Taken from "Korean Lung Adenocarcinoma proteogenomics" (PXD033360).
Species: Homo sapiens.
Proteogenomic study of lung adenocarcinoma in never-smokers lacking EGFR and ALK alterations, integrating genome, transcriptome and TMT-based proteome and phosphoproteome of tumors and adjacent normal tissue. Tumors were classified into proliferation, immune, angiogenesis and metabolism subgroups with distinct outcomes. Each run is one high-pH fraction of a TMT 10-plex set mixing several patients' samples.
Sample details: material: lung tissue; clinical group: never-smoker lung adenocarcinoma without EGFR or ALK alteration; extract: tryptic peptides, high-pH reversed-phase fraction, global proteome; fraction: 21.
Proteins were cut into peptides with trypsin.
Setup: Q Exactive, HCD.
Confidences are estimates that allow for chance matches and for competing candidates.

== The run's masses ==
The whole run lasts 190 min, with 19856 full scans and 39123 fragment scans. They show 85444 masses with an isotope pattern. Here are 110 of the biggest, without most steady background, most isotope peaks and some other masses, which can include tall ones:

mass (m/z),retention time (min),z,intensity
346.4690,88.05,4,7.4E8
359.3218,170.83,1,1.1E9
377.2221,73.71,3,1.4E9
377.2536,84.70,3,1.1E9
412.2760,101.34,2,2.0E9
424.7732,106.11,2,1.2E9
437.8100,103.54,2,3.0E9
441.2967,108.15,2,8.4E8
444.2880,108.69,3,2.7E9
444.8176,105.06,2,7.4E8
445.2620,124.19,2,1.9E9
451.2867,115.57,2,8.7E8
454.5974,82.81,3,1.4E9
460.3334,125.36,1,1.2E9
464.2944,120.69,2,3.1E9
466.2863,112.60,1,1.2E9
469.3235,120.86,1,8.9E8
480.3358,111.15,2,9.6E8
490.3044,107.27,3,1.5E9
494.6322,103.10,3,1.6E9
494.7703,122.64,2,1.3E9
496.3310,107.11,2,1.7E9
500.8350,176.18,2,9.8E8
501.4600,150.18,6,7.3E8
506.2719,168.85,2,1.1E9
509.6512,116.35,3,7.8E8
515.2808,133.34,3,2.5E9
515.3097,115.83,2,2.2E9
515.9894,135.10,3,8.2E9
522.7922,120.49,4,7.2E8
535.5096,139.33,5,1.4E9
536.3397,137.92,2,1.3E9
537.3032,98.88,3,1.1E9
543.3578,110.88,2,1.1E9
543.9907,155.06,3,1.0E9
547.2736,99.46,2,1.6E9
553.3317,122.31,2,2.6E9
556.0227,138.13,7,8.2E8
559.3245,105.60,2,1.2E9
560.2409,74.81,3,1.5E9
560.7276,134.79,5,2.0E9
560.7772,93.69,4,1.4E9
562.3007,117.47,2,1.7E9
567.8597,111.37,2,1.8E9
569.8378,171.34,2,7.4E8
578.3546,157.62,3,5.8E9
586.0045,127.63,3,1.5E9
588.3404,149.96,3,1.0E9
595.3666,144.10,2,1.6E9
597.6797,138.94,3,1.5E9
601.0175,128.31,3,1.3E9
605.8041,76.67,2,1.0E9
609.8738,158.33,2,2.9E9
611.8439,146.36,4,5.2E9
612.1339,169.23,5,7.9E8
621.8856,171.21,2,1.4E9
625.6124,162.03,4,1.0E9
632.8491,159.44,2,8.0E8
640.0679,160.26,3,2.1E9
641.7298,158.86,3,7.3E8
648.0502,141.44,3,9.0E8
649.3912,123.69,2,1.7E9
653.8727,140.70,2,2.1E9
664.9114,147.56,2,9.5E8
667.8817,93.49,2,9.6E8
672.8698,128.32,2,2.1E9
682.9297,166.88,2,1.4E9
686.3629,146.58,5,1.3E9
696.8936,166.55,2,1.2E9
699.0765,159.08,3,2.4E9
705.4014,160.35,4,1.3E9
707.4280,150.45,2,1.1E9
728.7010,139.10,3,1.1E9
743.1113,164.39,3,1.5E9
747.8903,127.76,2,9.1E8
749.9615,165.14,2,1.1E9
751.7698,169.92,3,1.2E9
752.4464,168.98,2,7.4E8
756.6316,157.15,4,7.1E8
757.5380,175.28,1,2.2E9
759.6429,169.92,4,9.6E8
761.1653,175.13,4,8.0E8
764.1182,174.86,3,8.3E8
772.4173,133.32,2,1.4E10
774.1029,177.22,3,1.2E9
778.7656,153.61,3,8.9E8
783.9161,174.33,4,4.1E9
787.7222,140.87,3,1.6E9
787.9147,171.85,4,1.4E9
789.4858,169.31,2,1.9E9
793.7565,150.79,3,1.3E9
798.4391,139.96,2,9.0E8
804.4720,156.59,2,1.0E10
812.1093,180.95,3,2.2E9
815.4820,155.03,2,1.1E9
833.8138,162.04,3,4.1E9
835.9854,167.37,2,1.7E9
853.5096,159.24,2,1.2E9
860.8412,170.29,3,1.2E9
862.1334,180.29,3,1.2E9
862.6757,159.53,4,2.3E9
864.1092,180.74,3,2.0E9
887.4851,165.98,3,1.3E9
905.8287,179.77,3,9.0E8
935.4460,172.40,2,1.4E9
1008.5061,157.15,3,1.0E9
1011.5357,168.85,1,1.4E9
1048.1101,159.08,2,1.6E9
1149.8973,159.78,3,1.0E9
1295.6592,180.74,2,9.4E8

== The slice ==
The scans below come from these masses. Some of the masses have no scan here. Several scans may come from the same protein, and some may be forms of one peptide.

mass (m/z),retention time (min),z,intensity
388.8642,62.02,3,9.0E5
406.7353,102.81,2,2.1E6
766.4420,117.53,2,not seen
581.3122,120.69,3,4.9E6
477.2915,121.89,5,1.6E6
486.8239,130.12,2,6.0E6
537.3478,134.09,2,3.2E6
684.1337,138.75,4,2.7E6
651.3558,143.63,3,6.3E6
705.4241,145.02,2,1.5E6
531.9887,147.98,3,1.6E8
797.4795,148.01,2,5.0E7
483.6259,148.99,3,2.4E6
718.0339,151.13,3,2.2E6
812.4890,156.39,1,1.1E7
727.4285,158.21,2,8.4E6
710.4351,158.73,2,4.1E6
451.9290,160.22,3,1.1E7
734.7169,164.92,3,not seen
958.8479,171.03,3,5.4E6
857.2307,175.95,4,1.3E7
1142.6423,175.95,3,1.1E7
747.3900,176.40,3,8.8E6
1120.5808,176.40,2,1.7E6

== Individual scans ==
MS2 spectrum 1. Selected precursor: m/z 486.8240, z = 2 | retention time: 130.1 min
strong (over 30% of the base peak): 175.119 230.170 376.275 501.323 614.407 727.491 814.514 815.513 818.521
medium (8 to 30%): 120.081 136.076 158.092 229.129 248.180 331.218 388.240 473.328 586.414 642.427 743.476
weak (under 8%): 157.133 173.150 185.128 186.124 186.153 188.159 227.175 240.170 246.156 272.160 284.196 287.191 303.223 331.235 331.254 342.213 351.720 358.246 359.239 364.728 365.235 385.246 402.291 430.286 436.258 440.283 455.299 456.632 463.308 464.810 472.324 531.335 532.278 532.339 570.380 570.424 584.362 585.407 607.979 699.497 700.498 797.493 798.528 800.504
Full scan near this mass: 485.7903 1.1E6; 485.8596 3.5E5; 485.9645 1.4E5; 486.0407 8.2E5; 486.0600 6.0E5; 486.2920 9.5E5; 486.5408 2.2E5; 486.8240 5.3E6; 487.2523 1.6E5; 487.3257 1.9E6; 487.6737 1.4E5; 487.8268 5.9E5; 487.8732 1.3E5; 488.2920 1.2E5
Ranked matches:
- [TMT6plex]-TVAIIAR	98%
Protein: Isoform KvB1.1 of Voltage-gated potassium channel subunit beta-1 (KCNAB1, Q14722-2)
Marked peaks: int(AI-28) 157.133 | y1-17 158.092 | y1 175.119 | int(AI) 185.128 | int(II) 227.175 | y2-17 229.129 | intact tag 230.170 | y2 246.156 | int(VAI) 284.196 | a1 303.223 | b1 331.218 | y3-17 342.213 | y3 359.239 | a2 402.291 | b2 430.286 | y4-17 455.299 | y4 472.324 | a3 473.328 | b3 501.323 | a4 586.414 | b4 614.407 | y6 642.427 | a5 699.497 | b5 727.491 | b6 798.528

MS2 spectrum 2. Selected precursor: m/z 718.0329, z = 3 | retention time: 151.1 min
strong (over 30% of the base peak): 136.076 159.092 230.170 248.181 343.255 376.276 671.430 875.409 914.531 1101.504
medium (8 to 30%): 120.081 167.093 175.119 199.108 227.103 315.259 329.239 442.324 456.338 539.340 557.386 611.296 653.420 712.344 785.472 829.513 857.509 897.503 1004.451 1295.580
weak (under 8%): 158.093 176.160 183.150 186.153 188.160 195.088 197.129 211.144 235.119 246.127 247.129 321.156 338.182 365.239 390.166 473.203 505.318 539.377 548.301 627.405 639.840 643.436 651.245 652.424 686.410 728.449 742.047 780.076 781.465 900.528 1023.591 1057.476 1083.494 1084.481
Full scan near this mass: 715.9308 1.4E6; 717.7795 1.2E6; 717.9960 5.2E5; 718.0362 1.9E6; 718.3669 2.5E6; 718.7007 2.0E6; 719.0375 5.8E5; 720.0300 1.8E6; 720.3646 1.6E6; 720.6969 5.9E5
Ranked matches:
- [TMT6plex]-ILTNWGHPEYTC[Carbamidomethyl]IYR	99%
Protein: SUN domain-containing protein 2 (SUN2, Q9UH99)
Marked peaks: immonium Y 136.076 | y1-17 158.093 | immonium W 159.092 | int(GH-28) 167.093 | y1 175.119 | int(GH) 195.088 | int(PE-28) 199.108 | int(PE) 227.103 | intact tag 230.170 | int(HP) 235.119 | a1 315.259 | y2-17 321.156 | y2 338.182 | b1 343.255 | int(PEY) 390.166 | b2 456.338 | b3-18 539.377 | b3 557.386 | y4 611.296 | a4 643.436 | int(PEYTC[Carbamidomethyl]) 651.245 | b4-18 653.420 | b4 671.430 | y5 712.344 | a5 829.513 | b5 857.509 | y6 875.409 | b6-17 897.503 | b6 914.531 | y7 1004.451 | y8-18 1083.494 | y8-17 1084.481 | y8 1101.504 | y10 1295.580

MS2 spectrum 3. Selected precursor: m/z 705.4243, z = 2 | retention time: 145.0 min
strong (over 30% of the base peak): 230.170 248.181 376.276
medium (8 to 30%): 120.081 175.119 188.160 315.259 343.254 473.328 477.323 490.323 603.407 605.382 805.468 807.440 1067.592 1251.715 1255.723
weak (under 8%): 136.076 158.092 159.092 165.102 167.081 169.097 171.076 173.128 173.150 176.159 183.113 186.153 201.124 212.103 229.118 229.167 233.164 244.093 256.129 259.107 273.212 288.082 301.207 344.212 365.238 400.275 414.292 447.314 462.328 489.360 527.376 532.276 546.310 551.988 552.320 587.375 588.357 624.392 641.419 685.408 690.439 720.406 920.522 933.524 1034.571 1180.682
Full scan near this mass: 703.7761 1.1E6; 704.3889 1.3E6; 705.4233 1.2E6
Ranked matches:
- [TMT6plex]-IFLSDQTK[TMT6plex]	99%
Protein: Single-stranded DNA-binding protein, mitochondrial (SSBP1, Q04837)
Marked peaks: immonium F 120.081 | int(LS-28) 173.128 | int(LS-18) 183.113 | int(LS) 201.124 | intact tag 230.170 | int(DQ) 244.093 | a1 315.259 | b1 343.254 | y1 376.276 | a2 462.328 | y2 477.323 | b2 490.323 | y3-18 587.375 | y3-17 588.357 | b3 603.407 | y3 605.382 | b4 690.439 | y4 720.406 | b5 805.468 | y5 807.440 | y6 920.522 | b6 933.524 | b7 1034.571 | y7 1067.592

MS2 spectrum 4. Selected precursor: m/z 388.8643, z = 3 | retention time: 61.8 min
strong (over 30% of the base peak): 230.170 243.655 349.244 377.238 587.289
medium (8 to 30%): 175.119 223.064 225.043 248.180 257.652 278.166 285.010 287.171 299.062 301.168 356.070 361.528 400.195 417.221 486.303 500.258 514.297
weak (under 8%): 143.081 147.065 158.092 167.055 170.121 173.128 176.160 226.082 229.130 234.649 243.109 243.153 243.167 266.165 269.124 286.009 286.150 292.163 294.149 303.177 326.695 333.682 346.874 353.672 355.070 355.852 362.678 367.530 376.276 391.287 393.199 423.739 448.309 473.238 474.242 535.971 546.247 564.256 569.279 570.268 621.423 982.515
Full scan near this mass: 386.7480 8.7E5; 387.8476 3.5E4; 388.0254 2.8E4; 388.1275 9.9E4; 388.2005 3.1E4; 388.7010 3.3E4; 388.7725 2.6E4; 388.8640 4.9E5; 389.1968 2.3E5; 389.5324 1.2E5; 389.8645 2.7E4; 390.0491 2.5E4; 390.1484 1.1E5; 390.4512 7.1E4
Ranked matches:
- [TMT6plex]-FHSM[Oxidation]NQR	99%
Protein: Epidermal growth factor receptor kinase substrate 8-like protein 2 (EPS8L2, Q9H6S3)
Marked peaks: y1-17 158.092 | y1 175.119 | intact tag 230.170 | b2(2+) 257.652 | y2-17 286.150 | b3-18(2+) 292.163 | b3(2+) 301.168 | y2 303.177 | a1 349.244 | precursor-64(3+) 367.530 | b1 377.238 | y3-17 400.195 | y3 417.221 | a2 486.303 | y4-64 500.258 | b2 514.297 | y4-18 546.247 | y4 564.256 | y5-64 587.289

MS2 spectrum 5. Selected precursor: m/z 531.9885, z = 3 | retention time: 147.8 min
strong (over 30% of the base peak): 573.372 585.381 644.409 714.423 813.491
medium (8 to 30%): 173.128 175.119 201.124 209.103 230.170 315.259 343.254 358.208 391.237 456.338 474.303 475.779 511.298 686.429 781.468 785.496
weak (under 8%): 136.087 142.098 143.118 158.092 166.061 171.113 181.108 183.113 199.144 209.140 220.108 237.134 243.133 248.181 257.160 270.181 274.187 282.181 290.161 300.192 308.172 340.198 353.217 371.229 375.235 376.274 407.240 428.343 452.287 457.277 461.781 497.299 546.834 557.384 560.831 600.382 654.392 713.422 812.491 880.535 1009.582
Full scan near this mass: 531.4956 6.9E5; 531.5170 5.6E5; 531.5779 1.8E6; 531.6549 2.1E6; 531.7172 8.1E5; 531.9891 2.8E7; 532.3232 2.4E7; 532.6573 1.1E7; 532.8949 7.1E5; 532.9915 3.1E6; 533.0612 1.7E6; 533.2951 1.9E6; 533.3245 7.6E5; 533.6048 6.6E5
Ranked matches:
- [TMT6plex]-LIEEVHAVVTVR	99%
Protein: AP-2 complex subunit sigma (AP2S1, P53680)
Marked peaks: int(AV-28) 143.118 | y1-17 158.092 | int(AV) 171.113 | int(VT-28) 173.128 | y1 175.119 | int(HA-28) 181.108 | int(VT-18) 183.113 | int(VV) 199.144 | int(VT) 201.124 | int(HA) 209.103 | int(VH-28) 209.140 | intact tag 230.170 | int(VH) 237.134 | int(IE) 243.133 | y2-17 257.160 | int(AVV) 270.181 | y2 274.187 | int(VVT-18) 282.181 | int(VVT) 300.192 | int(VHA) 308.172 | a1 315.259 | b1 343.254 | y3-17 358.208 | int(AVVT) 371.229 | y3 375.235 | y7(2+) 391.237 | int(VHAV) 407.240 | a2 428.343 | b2 456.338 | y4-17 457.277 | y4 474.303 | b6(2+) 475.779 | b7(2+) 511.298 | a3 557.384 | b8(2+) 560.831 | y5 573.372 | b3 585.381 | y6 644.409 | a4 686.429 | b4 714.423 | y7 781.468 | a5 785.496 | b5 813.491 | y8 880.535 | y9 1009.582

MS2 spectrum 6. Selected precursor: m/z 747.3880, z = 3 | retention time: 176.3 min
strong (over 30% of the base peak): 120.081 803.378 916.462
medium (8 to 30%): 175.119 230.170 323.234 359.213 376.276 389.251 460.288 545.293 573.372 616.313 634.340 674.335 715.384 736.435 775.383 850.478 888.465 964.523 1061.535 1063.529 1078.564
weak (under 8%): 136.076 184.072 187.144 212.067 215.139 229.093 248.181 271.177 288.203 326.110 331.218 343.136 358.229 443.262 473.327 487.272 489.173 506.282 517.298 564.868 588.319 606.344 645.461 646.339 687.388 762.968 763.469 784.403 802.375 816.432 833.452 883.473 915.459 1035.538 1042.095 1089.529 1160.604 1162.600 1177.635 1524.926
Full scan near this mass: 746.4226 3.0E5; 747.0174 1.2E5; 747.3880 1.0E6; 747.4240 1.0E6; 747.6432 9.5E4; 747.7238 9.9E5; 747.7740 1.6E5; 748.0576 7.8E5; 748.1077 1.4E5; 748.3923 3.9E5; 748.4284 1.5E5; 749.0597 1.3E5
Ranked matches:
- [TMT6plex]-EWEELFVNNNYLATIR	99%
Protein: TBC1 domain family member 5 (TBC1D5, Q92609)
Marked peaks: immonium F 120.081 | immonium Y 136.076 | y1 175.119 | int(TI-28) 187.144 | int(TI) 215.139 | int(NN) 229.093 | intact tag 230.170 | y2-17 271.177 | y2 288.203 | a1 331.218 | int(NNN) 343.136 | b1 359.213 | y3 389.251 | y4-17 443.262 | y4 460.288 | a2 517.298 | b2 545.293 | y5 573.372 | a3 646.339 | b3 674.335 | y6 736.435 | a4 775.383 | b4 803.378 | y7-17 833.452 | y7 850.478 | a5 888.465 | b5 916.462 | y8 964.523 | a6 1035.538 | y9-17 1061.535 | b6 1063.529 | y9 1078.564 | y10-17 1160.604 | b7 1162.600 | y10 1177.635

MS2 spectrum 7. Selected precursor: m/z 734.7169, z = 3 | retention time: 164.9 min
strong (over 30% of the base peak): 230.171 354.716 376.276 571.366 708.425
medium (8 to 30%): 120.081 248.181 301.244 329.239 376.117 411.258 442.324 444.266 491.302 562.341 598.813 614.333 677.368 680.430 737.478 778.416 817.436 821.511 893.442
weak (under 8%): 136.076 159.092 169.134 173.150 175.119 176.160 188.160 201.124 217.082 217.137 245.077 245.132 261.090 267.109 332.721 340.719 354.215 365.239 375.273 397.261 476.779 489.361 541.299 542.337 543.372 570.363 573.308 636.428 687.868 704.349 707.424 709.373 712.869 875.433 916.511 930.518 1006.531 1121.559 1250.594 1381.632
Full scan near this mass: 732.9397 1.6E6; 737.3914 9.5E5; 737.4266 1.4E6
Ranked matches:
- [TMT6plex]-VIEHIMEDLDTN[Deamidated]ADK[TMT6plex]	99%
Protein: Protein S100-A9 (S100A9, P06702)
Marked peaks: int(DT) 217.082 | int(IM-28) 217.137 | intact tag 230.171 | int(ED) 245.077 | int(IM) 245.132 | int(ME) 261.090 | int(EH) 267.109 | a1 301.244 | b1 329.239 | b4(2+) 354.716 | int(MED) 376.117 | y1 376.276 | b5(2+) 411.258 | b2 442.324 | b6(2+) 476.779 | y2 491.302 | b7(2+) 541.299 | a3 543.372 | y3 562.341 | b3 571.366 | b8(2+) 598.813 | y4 677.368 | a4 680.430 | b4 708.425 | b10(2+) 712.869 | y5 778.416 | b5 821.511 | y6-18 875.433 | y6 893.442 | y7 1006.531 | y8 1121.559 | y9 1250.594 | y10 1381.632

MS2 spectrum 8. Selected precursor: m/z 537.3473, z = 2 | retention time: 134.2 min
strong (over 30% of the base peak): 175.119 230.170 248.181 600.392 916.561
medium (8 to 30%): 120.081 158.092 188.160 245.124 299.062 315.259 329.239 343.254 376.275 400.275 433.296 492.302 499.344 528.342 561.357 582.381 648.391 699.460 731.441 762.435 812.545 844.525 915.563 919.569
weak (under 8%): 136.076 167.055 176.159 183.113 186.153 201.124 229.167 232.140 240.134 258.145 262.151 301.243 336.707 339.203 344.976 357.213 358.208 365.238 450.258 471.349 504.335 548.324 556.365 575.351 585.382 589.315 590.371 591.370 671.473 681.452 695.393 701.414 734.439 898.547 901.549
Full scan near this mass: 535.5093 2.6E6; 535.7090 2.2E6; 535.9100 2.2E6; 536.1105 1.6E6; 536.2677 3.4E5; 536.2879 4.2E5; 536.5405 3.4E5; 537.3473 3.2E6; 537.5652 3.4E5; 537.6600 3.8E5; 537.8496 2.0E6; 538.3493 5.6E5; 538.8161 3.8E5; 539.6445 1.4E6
Ranked matches:
- [TMT6plex]-IGVTVLSR	75%
- [TMT6plex]-LGVTVLSR	25%
I/L variants: identical fragment masses.
Protein: Carbonyl reductase [NADPH] 1 (CBR1, P16152) (or a close relative)
Marked peaks for the first candidate: y1-17 158.092 | y1 175.119 | intact tag 230.170 | int(GVT-18) 240.134 | y2-17 245.124 | int(GVT) 258.145 | y2 262.151 | a1 315.259 | b1 343.254 | int(GVTV) 357.213 | y3-17 358.208 | b2 400.275 | a3 471.349 | b3 499.344 | precursor-18(2+) 528.342 | y5 575.351 | b4-18 582.381 | b4 600.392 | b5-18 681.452 | b5 699.460 | y7 731.441 | b6 812.545

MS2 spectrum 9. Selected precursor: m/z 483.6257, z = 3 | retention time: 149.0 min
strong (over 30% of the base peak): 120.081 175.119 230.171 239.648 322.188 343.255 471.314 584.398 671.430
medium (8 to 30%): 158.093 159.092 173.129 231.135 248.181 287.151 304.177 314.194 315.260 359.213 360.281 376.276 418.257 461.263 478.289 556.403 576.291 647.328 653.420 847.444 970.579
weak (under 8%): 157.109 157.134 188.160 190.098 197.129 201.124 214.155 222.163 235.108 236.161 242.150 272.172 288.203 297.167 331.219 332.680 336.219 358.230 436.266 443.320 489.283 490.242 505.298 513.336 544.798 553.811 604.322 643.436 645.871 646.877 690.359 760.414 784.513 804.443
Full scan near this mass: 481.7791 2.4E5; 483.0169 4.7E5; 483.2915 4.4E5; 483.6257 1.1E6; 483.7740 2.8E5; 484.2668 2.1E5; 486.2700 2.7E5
Ranked matches:
- [TMT6plex]-LQLSLADFRR isolated at M+1	99%
Protein: Pescadillo homolog (PES1, O00541)
Marked peaks: immonium F 120.081 | y1-18 157.109 | y1-17 158.093 | int(LS-28) 173.129 | y1 175.119 | int(LS) 201.124 | int(QL-28) 214.155 | intact tag 230.171 | y3-17(2+) 231.135 | y3(2+) 239.648 | int(QL) 242.150 | int(FR) 304.177 | y2-17 314.194 | a1 315.260 | y2 331.219 | y5(2+) 332.680 | b1 343.255 | a2 443.320 | y3-17 461.263 | b2 471.314 | y3 478.289 | y8(2+) 489.283 | int(ADFR) 490.242 | y9-17(2+) 544.798 | a3 556.403 | y4-17 576.291 | b3 584.398 | a4 643.436 | y5-17 647.328 | b4-18 653.420 | b4 671.430 | y6-17 760.414 | b5 784.513 | y7-17 847.444 | b7 970.579

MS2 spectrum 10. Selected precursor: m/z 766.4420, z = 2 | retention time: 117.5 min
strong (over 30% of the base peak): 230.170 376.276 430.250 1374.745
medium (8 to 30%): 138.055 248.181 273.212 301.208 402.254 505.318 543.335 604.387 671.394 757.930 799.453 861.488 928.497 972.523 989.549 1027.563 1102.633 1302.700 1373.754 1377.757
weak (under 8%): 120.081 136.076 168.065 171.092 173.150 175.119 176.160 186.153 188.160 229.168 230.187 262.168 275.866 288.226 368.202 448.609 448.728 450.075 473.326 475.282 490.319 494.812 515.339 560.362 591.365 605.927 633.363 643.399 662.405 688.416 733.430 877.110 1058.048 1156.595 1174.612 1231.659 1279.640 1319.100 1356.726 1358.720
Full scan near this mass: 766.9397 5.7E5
Ranked matches:
- [TMT6plex]-AELQQEVEK[TMT6plex]	99%
Protein: Transcription factor MafG (MAFG, O15525)
Marked peaks: intact tag 230.170 | a1 273.212 | b1 301.208 | y1 376.276 | a2 402.254 | b2 430.250 | y2 505.318 | a3 515.339 | b3 543.335 | y3 604.387 | a4 643.399 | b4 671.394 | y4 733.430 | precursor-17(2+) 757.930 | b5 799.453 | y5 861.488 | b6 928.497 | y6-17 972.523 | y6 989.549 | b7 1027.563 | y7 1102.633

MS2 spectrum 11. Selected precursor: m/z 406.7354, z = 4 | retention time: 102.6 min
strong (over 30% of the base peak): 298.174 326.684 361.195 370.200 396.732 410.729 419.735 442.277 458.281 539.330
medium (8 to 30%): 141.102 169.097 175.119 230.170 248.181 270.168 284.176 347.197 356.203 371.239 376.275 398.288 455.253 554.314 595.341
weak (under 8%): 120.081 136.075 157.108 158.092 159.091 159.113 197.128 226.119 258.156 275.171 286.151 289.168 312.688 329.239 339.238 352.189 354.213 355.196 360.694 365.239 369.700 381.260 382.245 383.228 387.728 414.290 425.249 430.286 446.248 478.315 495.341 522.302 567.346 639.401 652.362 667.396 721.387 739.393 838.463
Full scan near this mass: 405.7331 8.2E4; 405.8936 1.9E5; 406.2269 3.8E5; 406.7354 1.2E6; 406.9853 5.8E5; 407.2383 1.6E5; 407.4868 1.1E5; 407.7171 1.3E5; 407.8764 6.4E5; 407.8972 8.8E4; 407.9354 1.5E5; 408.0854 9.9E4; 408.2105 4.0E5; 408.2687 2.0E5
Ranked matches: none found

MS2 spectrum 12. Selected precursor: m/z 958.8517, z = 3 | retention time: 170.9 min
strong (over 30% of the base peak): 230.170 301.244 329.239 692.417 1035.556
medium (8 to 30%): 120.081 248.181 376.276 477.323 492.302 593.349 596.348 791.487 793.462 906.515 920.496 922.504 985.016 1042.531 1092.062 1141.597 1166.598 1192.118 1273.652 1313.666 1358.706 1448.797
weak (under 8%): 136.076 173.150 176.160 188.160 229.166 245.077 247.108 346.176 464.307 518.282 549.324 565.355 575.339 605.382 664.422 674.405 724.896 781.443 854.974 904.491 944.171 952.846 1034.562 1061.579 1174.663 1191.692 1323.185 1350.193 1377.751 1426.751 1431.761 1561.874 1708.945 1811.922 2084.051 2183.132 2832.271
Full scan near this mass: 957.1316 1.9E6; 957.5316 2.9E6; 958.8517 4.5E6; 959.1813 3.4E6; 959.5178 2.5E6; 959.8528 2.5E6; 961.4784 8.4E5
Ranked matches:
- [TMT6plex]-VYTVVDEMFLAGEIRETSQTK[TMT6plex]	99%
Protein: AP-2 complex subunit sigma (AP2S1, P53680)
Marked peaks: immonium F 120.081 | immonium Y 136.076 | intact tag 230.170 | int(DE) 245.077 | a1 301.244 | b1 329.239 | y1 376.276 | a2 464.307 | y2 477.323 | b2 492.302 | a3 565.355 | b3-18 575.339 | b3 593.349 | y8(2+) 596.348 | y3 605.382 | a4 664.422 | b4-18 674.405 | b4 692.417 | y11(2+) 724.896 | y12(2+) 781.443 | b5 791.487 | y5 793.462 | y13(2+) 854.974 | y6-18 904.491 | b6 906.515 | y14(2+) 920.496 | y6 922.504 | precursor-18(3+) 952.846 | y15(2+) 985.016 | b7 1035.556 | y16(2+) 1042.531 | y7-17 1061.579 | b17(2+) 1092.062 | y18(2+) 1141.597 | b8 1166.598 | y8-17 1174.663 | y8 1191.692 | y19(2+) 1192.118 | y20(2+) 1273.652 | b9 1313.666 | y10 1377.751 | b10 1426.751 | y11-17 1431.761 | y11 1448.797 | y12 1561.874 | y13 1708.945 | y16 2084.051 | b17 2183.132

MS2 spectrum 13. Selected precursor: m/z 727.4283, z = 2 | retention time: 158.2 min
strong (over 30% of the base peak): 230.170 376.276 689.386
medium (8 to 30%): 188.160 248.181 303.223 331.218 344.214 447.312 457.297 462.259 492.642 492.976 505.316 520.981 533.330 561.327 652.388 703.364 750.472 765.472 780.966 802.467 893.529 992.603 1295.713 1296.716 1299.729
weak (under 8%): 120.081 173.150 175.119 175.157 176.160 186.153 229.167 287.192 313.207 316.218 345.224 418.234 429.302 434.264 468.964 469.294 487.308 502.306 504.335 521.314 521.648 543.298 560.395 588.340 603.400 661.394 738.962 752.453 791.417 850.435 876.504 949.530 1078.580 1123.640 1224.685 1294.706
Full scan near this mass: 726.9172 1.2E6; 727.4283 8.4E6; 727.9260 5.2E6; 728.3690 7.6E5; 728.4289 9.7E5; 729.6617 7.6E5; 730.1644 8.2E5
Ranked matches:
- [TMT6plex]-TMVQLFEK[TMT6plex]	99%
Protein: Signal recognition particle receptor subunit alpha (SRPRA, P08240)
Marked peaks: immonium F 120.081 | intact tag 230.170 | a1 303.223 | b1 331.218 | y1 376.276 | a2 434.264 | b2 462.259 | y2-18 487.308 | y2 505.316 | a3 533.330 | b3 561.327 | y3 652.388 | a4 661.394 | b4 689.386 | y4 765.472 | b5 802.467 | y5-17 876.504 | y5 893.529 | b6 949.530 | y6 992.603 | b7 1078.580 | y7 1123.640

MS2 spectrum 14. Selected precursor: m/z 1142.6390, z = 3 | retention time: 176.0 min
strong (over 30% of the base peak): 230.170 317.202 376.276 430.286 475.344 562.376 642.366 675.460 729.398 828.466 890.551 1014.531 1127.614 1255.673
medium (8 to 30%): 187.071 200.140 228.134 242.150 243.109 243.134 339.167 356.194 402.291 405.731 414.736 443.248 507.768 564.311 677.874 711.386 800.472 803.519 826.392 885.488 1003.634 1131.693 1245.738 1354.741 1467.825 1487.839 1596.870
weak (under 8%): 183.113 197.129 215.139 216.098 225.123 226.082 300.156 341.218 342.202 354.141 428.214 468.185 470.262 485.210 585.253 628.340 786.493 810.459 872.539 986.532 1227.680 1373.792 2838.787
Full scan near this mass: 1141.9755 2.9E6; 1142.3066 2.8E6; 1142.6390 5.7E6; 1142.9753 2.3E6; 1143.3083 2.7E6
Ranked matches:
- [TMT6plex]-SIPDSVGELQVIELNLNQNQISQISVK[TMT6plex] isolated at M+2	60%
- [TMT6plex]-SIPDSVGELQVIELN[Deamidated]LNQNQISQISVK[TMT6plex] isolated at M+1	35%
The extra dalton could be deamidation or an isotope peak.
Protein: Leucine-rich repeat-containing protein 57 (LRRC57, Q8N9N7)
Marked peaks for the first candidate: int(GE) 187.071 | int(QV-28) 200.140 | int(EL-28) 215.139 | int(SQ) 216.098 | int(EL-18) 225.123 | int(QV) 228.134 | intact tag 230.170 | int(LQ) 242.150 | int(NQ) 243.109 | int(EL) 243.134 | int(GEL) 300.156 | b1 317.202 | int(LQV) 341.218 | int(VIE) 342.202 | int(LNQ) 356.194 | y1 376.276 | a2 402.291 | int(GELQ) 428.214 | b2 430.286 | int(ELQV) 470.262 | y2 475.344 | int(NQNQ) 485.210 | y3 562.376 | int(PDSVGE) 585.253 | b4 642.366 | y4 675.460 | b5-18 711.386 | b5 729.398 | y5-17 786.493 | a6 800.472 | y5 803.519 | b6-18 810.459 | b6 828.466 | y6-18 872.539 | b7 885.488 | y6 890.551 | a8 986.532 | y7 1003.634 | b8 1014.531 | b9 1127.614 | y8 1131.693 | a10 1227.680 | y9 1245.738 | b10 1255.673 | b11 1354.741 | y10 1373.792 | b12 1467.825 | y11 1487.839 | b13 1596.870

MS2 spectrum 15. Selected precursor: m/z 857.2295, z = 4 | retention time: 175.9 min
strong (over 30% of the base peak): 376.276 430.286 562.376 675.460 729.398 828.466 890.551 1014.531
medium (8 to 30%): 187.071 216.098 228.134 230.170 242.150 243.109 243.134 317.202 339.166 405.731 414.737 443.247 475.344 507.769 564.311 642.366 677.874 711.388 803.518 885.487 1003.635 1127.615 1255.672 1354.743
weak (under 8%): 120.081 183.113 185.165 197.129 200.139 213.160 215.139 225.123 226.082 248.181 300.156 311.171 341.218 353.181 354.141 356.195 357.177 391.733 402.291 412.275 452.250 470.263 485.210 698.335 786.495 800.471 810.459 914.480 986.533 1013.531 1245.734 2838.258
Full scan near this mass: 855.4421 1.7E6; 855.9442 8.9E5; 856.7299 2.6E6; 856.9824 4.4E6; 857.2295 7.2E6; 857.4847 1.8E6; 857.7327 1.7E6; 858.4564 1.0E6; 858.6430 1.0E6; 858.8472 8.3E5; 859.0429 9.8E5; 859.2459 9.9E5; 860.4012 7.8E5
Ranked matches:
- [TMT6plex]-SIPDSVGELQVIELN[Deamidated]LNQNQISQISVK[TMT6plex] isolated at M+1	40%
- [TMT6plex]-SIPDSVGELQVIELNLN[Deamidated]QNQISQISVK[TMT6plex] isolated at M+1	30%
- [TMT6plex]-SIPDSVGELQVIELNLNQ[Deamidated]NQISQISVK[TMT6plex] isolated at M+1	5%
- [TMT6plex]-SIPDSVGELQVIELNLNQNQISQISVK[TMT6plex] isolated at M+2	5%
The extra dalton could be deamidation or an isotope peak.
Protein: Leucine-rich repeat-containing protein 57 (LRRC57, Q8N9N7)
Marked peaks for the first candidate: int(VI-28) 185.165 | int(GE) 187.071 | int(QV-28) 200.139 | int(VI) 213.160 | int(EL-28) 215.139 | int(SQ) 216.098 | int(EL-18) 225.123 | int(QV) 228.134 | intact tag 230.170 | int(LQ) 242.150 | int(NQ) 243.109 | int(EL) 243.134 | int(GEL) 300.156 | b1 317.202 | int(LQV) 341.218 | int(LNQ) 356.195 | y1 376.276 | a2 402.291 | b2-18 412.275 | b2 430.286 | int(ELQV) 470.263 | y2 475.344 | int(NQNQ) 485.210 | y3 562.376 | b4 642.366 | y4 675.460 | b5-18 711.388 | b5 729.398 | y5-17 786.495 | a6 800.471 | y5 803.518 | b6-18 810.459 | b6 828.466 | b7 885.487 | y6 890.551 | a8 986.533 | y7 1003.635 | b8 1014.531 | b9 1127.615 | y9 1245.734 | b10 1255.672 | b11 1354.743

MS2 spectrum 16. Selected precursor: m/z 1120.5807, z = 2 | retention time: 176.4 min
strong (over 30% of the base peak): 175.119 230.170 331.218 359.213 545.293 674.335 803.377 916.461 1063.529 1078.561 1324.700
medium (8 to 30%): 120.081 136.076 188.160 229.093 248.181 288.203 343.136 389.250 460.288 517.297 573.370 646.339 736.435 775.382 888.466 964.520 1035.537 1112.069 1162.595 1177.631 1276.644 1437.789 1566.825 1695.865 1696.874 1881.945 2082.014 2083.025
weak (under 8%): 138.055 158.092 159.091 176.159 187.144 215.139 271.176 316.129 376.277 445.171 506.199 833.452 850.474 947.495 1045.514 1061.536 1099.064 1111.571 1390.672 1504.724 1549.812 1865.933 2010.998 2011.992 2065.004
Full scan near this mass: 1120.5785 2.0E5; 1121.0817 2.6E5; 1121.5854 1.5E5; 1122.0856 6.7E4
Same neutral mass as scan 6, at another charge and at about the same time. Recurring here: that scan's y3, y4, y5, y6, y7, y8, y9 and y10.
Ranked matches:
- [TMT6plex]-EWEELFVNNNYLATIR	99%
Protein: TBC1 domain family member 5 (TBC1D5, Q92609)
Marked peaks: immonium F 120.081 | immonium Y 136.076 | y1-17 158.092 | immonium W 159.091 | y1 175.119 | int(TI-28) 187.144 | int(TI) 215.139 | int(NN) 229.093 | intact tag 230.170 | y2-17 271.176 | y2 288.203 | int(WE) 316.129 | a1 331.218 | int(NNN) 343.136 | b1 359.213 | y3 389.250 | int(WEE) 445.171 | y4 460.288 | int(NNNY) 506.199 | a2 517.297 | b2 545.293 | y5 573.370 | a3 646.339 | b3 674.335 | y6 736.435 | a4 775.382 | b4 803.377 | y7-17 833.452 | y7 850.474 | a5 888.466 | b5 916.461 | y8-17 947.495 | y8 964.520 | a6 1035.537 | b6-18 1045.514 | y9-17 1061.536 | b6 1063.529 | y9 1078.561 | precursor-18(2+) 1111.571 | precursor-17(2+) 1112.069 | b7 1162.595 | y10 1177.631 | b8 1276.644 | y11 1324.700 | b9 1390.672 | y12 1437.789 | b10 1504.724 | y13-17 1549.812 | y13 1566.825 | y14 1695.865 | y14 isotope 1696.874 | y15 1881.945

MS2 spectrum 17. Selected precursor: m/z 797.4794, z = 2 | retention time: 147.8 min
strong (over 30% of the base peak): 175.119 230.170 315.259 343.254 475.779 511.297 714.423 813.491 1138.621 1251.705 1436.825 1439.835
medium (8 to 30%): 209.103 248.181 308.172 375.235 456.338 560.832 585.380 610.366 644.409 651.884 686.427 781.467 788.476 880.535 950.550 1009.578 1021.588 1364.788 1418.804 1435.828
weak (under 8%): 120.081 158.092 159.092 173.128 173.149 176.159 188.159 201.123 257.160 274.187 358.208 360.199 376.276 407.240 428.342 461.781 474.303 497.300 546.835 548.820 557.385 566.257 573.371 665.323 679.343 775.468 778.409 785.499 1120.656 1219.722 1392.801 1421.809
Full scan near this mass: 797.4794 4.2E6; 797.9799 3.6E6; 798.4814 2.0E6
The same neutral mass as scan 5, at another charge and at about the same time. The peaks in common include that scan's y2, y3, y4, y5, y6, y7, y8 and y9.
Ranked matches:
- [TMT6plex]-LIEEVHAVVTVR	99%
Protein: AP-2 complex subunit sigma (AP2S1, P53680)
Marked peaks: y1-17 158.092 | int(VT-28) 173.128 | y1 175.119 | int(VT) 201.123 | int(HA) 209.103 | intact tag 230.170 | y2-17 257.160 | y2 274.187 | int(VHA) 308.172 | a1 315.259 | b1 343.254 | y3-17 358.208 | y3 375.235 | int(VHAV) 407.240 | a2 428.342 | b2 456.338 | y4 474.303 | b6(2+) 475.779 | b7(2+) 511.297 | a3 557.385 | b8(2+) 560.832 | y5 573.371 | b3 585.380 | b9(2+) 610.366 | y6 644.409 | b10-18(2+) 651.884 | a4 686.427 | b4 714.423 | y7 781.467 | a5 785.499 | precursor-18(2+) 788.476 | b5 813.491 | y8 880.535 | b6 950.550 | y9 1009.578 | b7 1021.588 | b8 1120.656 | y10 1138.621 | b9 1219.722 | y11 1251.705

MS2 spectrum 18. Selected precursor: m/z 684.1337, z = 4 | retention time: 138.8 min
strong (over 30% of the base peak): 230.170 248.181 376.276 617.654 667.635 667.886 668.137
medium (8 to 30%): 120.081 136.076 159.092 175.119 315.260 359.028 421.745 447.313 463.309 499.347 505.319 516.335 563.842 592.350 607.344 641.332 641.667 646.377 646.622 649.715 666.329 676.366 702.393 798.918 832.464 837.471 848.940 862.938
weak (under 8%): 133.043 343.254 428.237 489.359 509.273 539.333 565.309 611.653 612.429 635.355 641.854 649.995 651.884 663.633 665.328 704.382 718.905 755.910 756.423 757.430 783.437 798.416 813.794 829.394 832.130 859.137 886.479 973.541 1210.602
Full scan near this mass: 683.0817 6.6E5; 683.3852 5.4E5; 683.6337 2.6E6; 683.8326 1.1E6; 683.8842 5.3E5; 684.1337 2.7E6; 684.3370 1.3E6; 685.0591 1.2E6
Ranked matches:
- [TMT6plex]-VGLLQREEM[Oxidation]QAQLRELESK[TMT6plex] isolated at M+2	65%
- [TMT6plex]-VGLLQREEM[Oxidation]Q[Deamidated]AQLRELESK[TMT6plex] isolated at M+1	10%
- [TMT6plex]-VGLLQ[Deamidated]REEM[Oxidation]QAQLRELESK[TMT6plex] isolated at M+1	5%
The extra dalton could be deamidation or an isotope peak.
Protein: SUN domain-containing protein 2 (SUN2, Q9UH99), if the peptide is right
Marked peaks for the first candidate: intact tag 230.170 | y1 376.276 | y2 463.309 | b3 499.347 | y3 592.350 | b4 612.429 | y9(2+) 651.884 | precursor-64(4+) 667.635 | precursor-64(4+) isotope 667.886 | precursor-64(4+) 2nd isotope 668.137 | b15(3+) 676.366

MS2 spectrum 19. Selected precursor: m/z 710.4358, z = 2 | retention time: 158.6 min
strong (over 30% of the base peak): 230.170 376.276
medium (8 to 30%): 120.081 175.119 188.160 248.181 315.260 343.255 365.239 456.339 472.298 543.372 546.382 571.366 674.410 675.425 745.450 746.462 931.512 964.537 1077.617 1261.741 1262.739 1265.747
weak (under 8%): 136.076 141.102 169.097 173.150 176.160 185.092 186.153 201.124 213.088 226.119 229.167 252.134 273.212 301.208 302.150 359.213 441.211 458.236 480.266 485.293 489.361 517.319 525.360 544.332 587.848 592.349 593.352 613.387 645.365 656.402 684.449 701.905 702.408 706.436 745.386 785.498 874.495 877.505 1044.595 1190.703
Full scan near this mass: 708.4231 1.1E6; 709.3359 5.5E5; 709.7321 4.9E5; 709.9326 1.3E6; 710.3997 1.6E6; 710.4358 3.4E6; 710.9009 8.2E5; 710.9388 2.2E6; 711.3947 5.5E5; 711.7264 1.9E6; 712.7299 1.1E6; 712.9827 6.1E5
Ranked matches:
- [TMT6plex]-ILSMAEGIK[TMT6plex]	99%
Protein: CDKN2A-interacting protein (CDKN2AIP, Q9NXV6)
Marked peaks: intact tag 230.170 | a1 315.260 | b1 343.255 | y1 376.276 | b2 456.339 | y2 489.361 | b3-18 525.360 | b3 543.372 | y3 546.382 | b4-18 656.402 | b4 674.410 | y4 675.425 | b5 745.450 | y5 746.462 | b6 874.495 | y6 877.505 | b7 931.512 | y7 964.537 | b8 1044.595 | y8 1077.617

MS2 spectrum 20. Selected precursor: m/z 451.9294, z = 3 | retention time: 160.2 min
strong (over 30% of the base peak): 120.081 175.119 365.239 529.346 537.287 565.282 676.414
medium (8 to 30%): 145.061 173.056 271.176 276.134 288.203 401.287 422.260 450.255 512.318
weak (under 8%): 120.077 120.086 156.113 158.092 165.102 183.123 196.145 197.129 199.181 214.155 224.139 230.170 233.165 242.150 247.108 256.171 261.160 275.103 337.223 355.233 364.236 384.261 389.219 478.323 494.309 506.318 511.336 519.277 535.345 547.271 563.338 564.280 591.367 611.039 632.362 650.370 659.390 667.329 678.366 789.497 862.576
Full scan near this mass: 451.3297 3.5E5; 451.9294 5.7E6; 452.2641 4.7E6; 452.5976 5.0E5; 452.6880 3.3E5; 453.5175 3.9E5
Ranked matches:
- [TMT6plex]-DGYLFQLLR	99%
Protein: Histidine-rich glycoprotein (HRG, P04196)
Marked peaks: immonium F 120.081 | y1-17 158.092 | y1 175.119 | int(QL-28) 214.155 | intact tag 230.170 | int(LF-28) 233.165 | int(QL) 242.150 | int(LF) 261.160 | y2-17 271.176 | int(FQ) 276.134 | y2 288.203 | int(QLL) 355.233 | y3-17 384.261 | int(LFQ) 389.219 | y3 401.287 | y4-18 511.336 | y4-17 512.318 | y4 529.346 | a3 537.287 | b3-18 547.271 | b3 565.282 | a4 650.370 | y5-17 659.390 | y5 676.414 | b4 678.366 | y6 789.497

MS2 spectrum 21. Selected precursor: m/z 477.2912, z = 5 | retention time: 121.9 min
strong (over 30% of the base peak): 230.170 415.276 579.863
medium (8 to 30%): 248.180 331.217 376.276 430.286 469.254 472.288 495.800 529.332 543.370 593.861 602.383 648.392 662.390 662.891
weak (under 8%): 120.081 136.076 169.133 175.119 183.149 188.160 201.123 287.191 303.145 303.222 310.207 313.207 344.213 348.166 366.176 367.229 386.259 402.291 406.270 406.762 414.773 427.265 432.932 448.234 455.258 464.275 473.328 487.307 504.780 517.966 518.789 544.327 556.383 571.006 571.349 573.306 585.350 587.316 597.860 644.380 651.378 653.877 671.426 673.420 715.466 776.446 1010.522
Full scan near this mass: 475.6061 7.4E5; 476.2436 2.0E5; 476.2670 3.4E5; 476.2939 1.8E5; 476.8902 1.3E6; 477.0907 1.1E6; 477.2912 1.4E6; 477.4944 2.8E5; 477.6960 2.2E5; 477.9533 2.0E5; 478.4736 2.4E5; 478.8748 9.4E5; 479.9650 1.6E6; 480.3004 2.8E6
Ranked matches:
- [TMT6plex]-TVLQYRPVHIDPISRK[TMT6plex] isolated at M+2	99%
Protein: RNA-binding protein 12B (RBM12B, Q8IXT5)
Marked peaks: immonium Y 136.076 | int(IS) 201.123 | intact tag 230.170 | a1 303.222 | y3(2+) 310.207 | b1 331.217 | int(HID) 366.176 | y1 376.276 | a2 402.291 | y5-18(2+) 406.270 | y5-17(2+) 406.762 | y5(2+) 415.276 | b2 430.286 | b6(2+) 495.800 | b11(3+) 517.966 | y7(2+) 529.332 | b3 543.370 | b7(2+) 544.327 | b8-17(2+) 585.350 | b8(2+) 593.861 | y8(2+) 597.860 | y3-17 602.383 | b9-17(2+) 653.877 | b9(2+) 662.390 | b9(2+) isotope 662.891 | b4 671.426 | y4-17 715.466 | b11(2+) 776.446

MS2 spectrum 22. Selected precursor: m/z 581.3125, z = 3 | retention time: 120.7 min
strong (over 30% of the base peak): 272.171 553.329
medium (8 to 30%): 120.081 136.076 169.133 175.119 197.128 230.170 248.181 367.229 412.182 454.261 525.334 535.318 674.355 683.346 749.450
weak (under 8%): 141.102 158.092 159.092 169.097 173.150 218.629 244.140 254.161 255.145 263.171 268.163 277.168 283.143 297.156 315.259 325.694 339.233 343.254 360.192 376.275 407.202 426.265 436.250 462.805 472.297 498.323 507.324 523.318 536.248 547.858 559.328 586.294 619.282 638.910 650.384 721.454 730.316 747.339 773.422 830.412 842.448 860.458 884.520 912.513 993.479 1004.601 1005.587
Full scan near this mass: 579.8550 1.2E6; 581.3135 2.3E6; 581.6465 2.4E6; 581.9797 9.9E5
Ranked matches:
- [TMT6plex]-HSVPVYFPAQDPR	99%
Protein: Arylsulfatase B (ARSB, P15848)
Marked peaks: immonium F 120.081 | immonium Y 136.076 | int(PA-28) 141.102 | y1-17 158.092 | int(PA) 169.097 | int(VP-28) 169.133 | y1 175.119 | int(VP) 197.128 | b2-18(2+) 218.629 | intact tag 230.170 | y2-18 254.161 | y2-17 255.145 | b3-18(2+) 268.163 | y2 272.171 | b3(2+) 277.168 | int(PAQ) 297.156 | b4(2+) 325.694 | a1 339.233 | int(PVY) 360.192 | b1 367.229 | y7-17(2+) 407.202 | int(PAQD) 412.182 | a2 426.265 | b2-18 436.250 | b2 454.261 | a3 525.334 | b3-18 535.318 | b3 553.329 | y5 586.294 | b4 650.384 | y6 683.346 | a5 721.454 | b5 749.450 | y7 830.412 | a6 884.520 | b6 912.513 | y8 993.479

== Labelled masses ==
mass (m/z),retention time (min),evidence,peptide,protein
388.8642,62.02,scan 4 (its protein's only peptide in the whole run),[TMT6plex]-FHSM[Oxidation]NQR,EPS8L2 (rests on one peptide)
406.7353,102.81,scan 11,unassigned,-
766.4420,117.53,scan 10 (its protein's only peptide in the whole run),[TMT6plex]-AELQQEVEK[TMT6plex],MAFG (rests on one peptide)
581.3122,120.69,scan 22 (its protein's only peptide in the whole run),[TMT6plex]-HSVPVYFPAQDPR,ARSB (rests on one peptide)
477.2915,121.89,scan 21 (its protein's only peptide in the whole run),[TMT6plex]-TVLQYRPVHIDPISRK[TMT6plex] isolated at M+2,RBM12B (rests on one peptide)
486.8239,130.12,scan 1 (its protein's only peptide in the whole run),[TMT6plex]-TVAIIAR,KCNAB1 (rests on one peptide)
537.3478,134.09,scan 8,[TMT6plex]-IGVTVLSR (I or L uncertain),CBR1 (or a close relative)
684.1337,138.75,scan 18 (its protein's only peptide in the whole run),[TMT6plex]-VGLLQREEM[Oxidation]QAQLRELESK[TMT6plex] isolated at M+2 (uncertain),"SUN2, if the peptide is right (rests on one peptide)"
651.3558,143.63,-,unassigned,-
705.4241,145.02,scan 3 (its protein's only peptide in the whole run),[TMT6plex]-IFLSDQTK[TMT6plex],SSBP1 (rests on one peptide)
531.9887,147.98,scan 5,[TMT6plex]-LIEEVHAVVTVR,AP2S1
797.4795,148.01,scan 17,[TMT6plex]-LIEEVHAVVTVR,AP2S1
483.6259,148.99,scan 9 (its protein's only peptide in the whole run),[TMT6plex]-LQLSLADFRR isolated at M+1,PES1 (rests on one peptide)
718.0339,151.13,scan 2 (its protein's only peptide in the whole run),[TMT6plex]-ILTNWGHPEYTC[Carbamidomethyl]IYR,SUN2 (rests on one peptide)
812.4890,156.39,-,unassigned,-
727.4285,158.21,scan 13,[TMT6plex]-TMVQLFEK[TMT6plex],SRPRA
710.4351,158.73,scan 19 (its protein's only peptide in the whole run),[TMT6plex]-ILSMAEGIK[TMT6plex],CDKN2AIP (rests on one peptide)
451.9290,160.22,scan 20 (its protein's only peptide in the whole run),[TMT6plex]-DGYLFQLLR,HRG (rests on one peptide)
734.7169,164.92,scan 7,[TMT6plex]-VIEHIMEDLDTN[Deamidated]ADK[TMT6plex],S100A9
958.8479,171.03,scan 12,[TMT6plex]-VYTVVDEMFLAGEIRETSQTK[TMT6plex],AP2S1
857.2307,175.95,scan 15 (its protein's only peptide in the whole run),[TMT6plex]-SIPDSVGELQVIELN[Deamidated]LNQNQISQISVK[TMT6plex] isolated at M+1 (uncertain),LRRC57 (rests on one peptide)
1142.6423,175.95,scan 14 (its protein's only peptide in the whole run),[TMT6plex]-SIPDSVGELQVIELNLNQNQISQISVK[TMT6plex] isolated at M+2 (uncertain),LRRC57 (rests on one peptide)
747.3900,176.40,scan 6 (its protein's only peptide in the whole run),[TMT6plex]-EWEELFVNNNYLATIR,TBC1D5 (rests on one peptide)
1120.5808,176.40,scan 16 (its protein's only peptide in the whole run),[TMT6plex]-EWEELFVNNNYLATIR,TBC1D5 (rests on one peptide)

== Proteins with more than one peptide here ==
- Scans 5, 12 and 17: 2 peptides of AP-2 complex subunit sigma (AP2S1, P53680). These scans cover residues 31-42 and 110-130 of its 142 residues.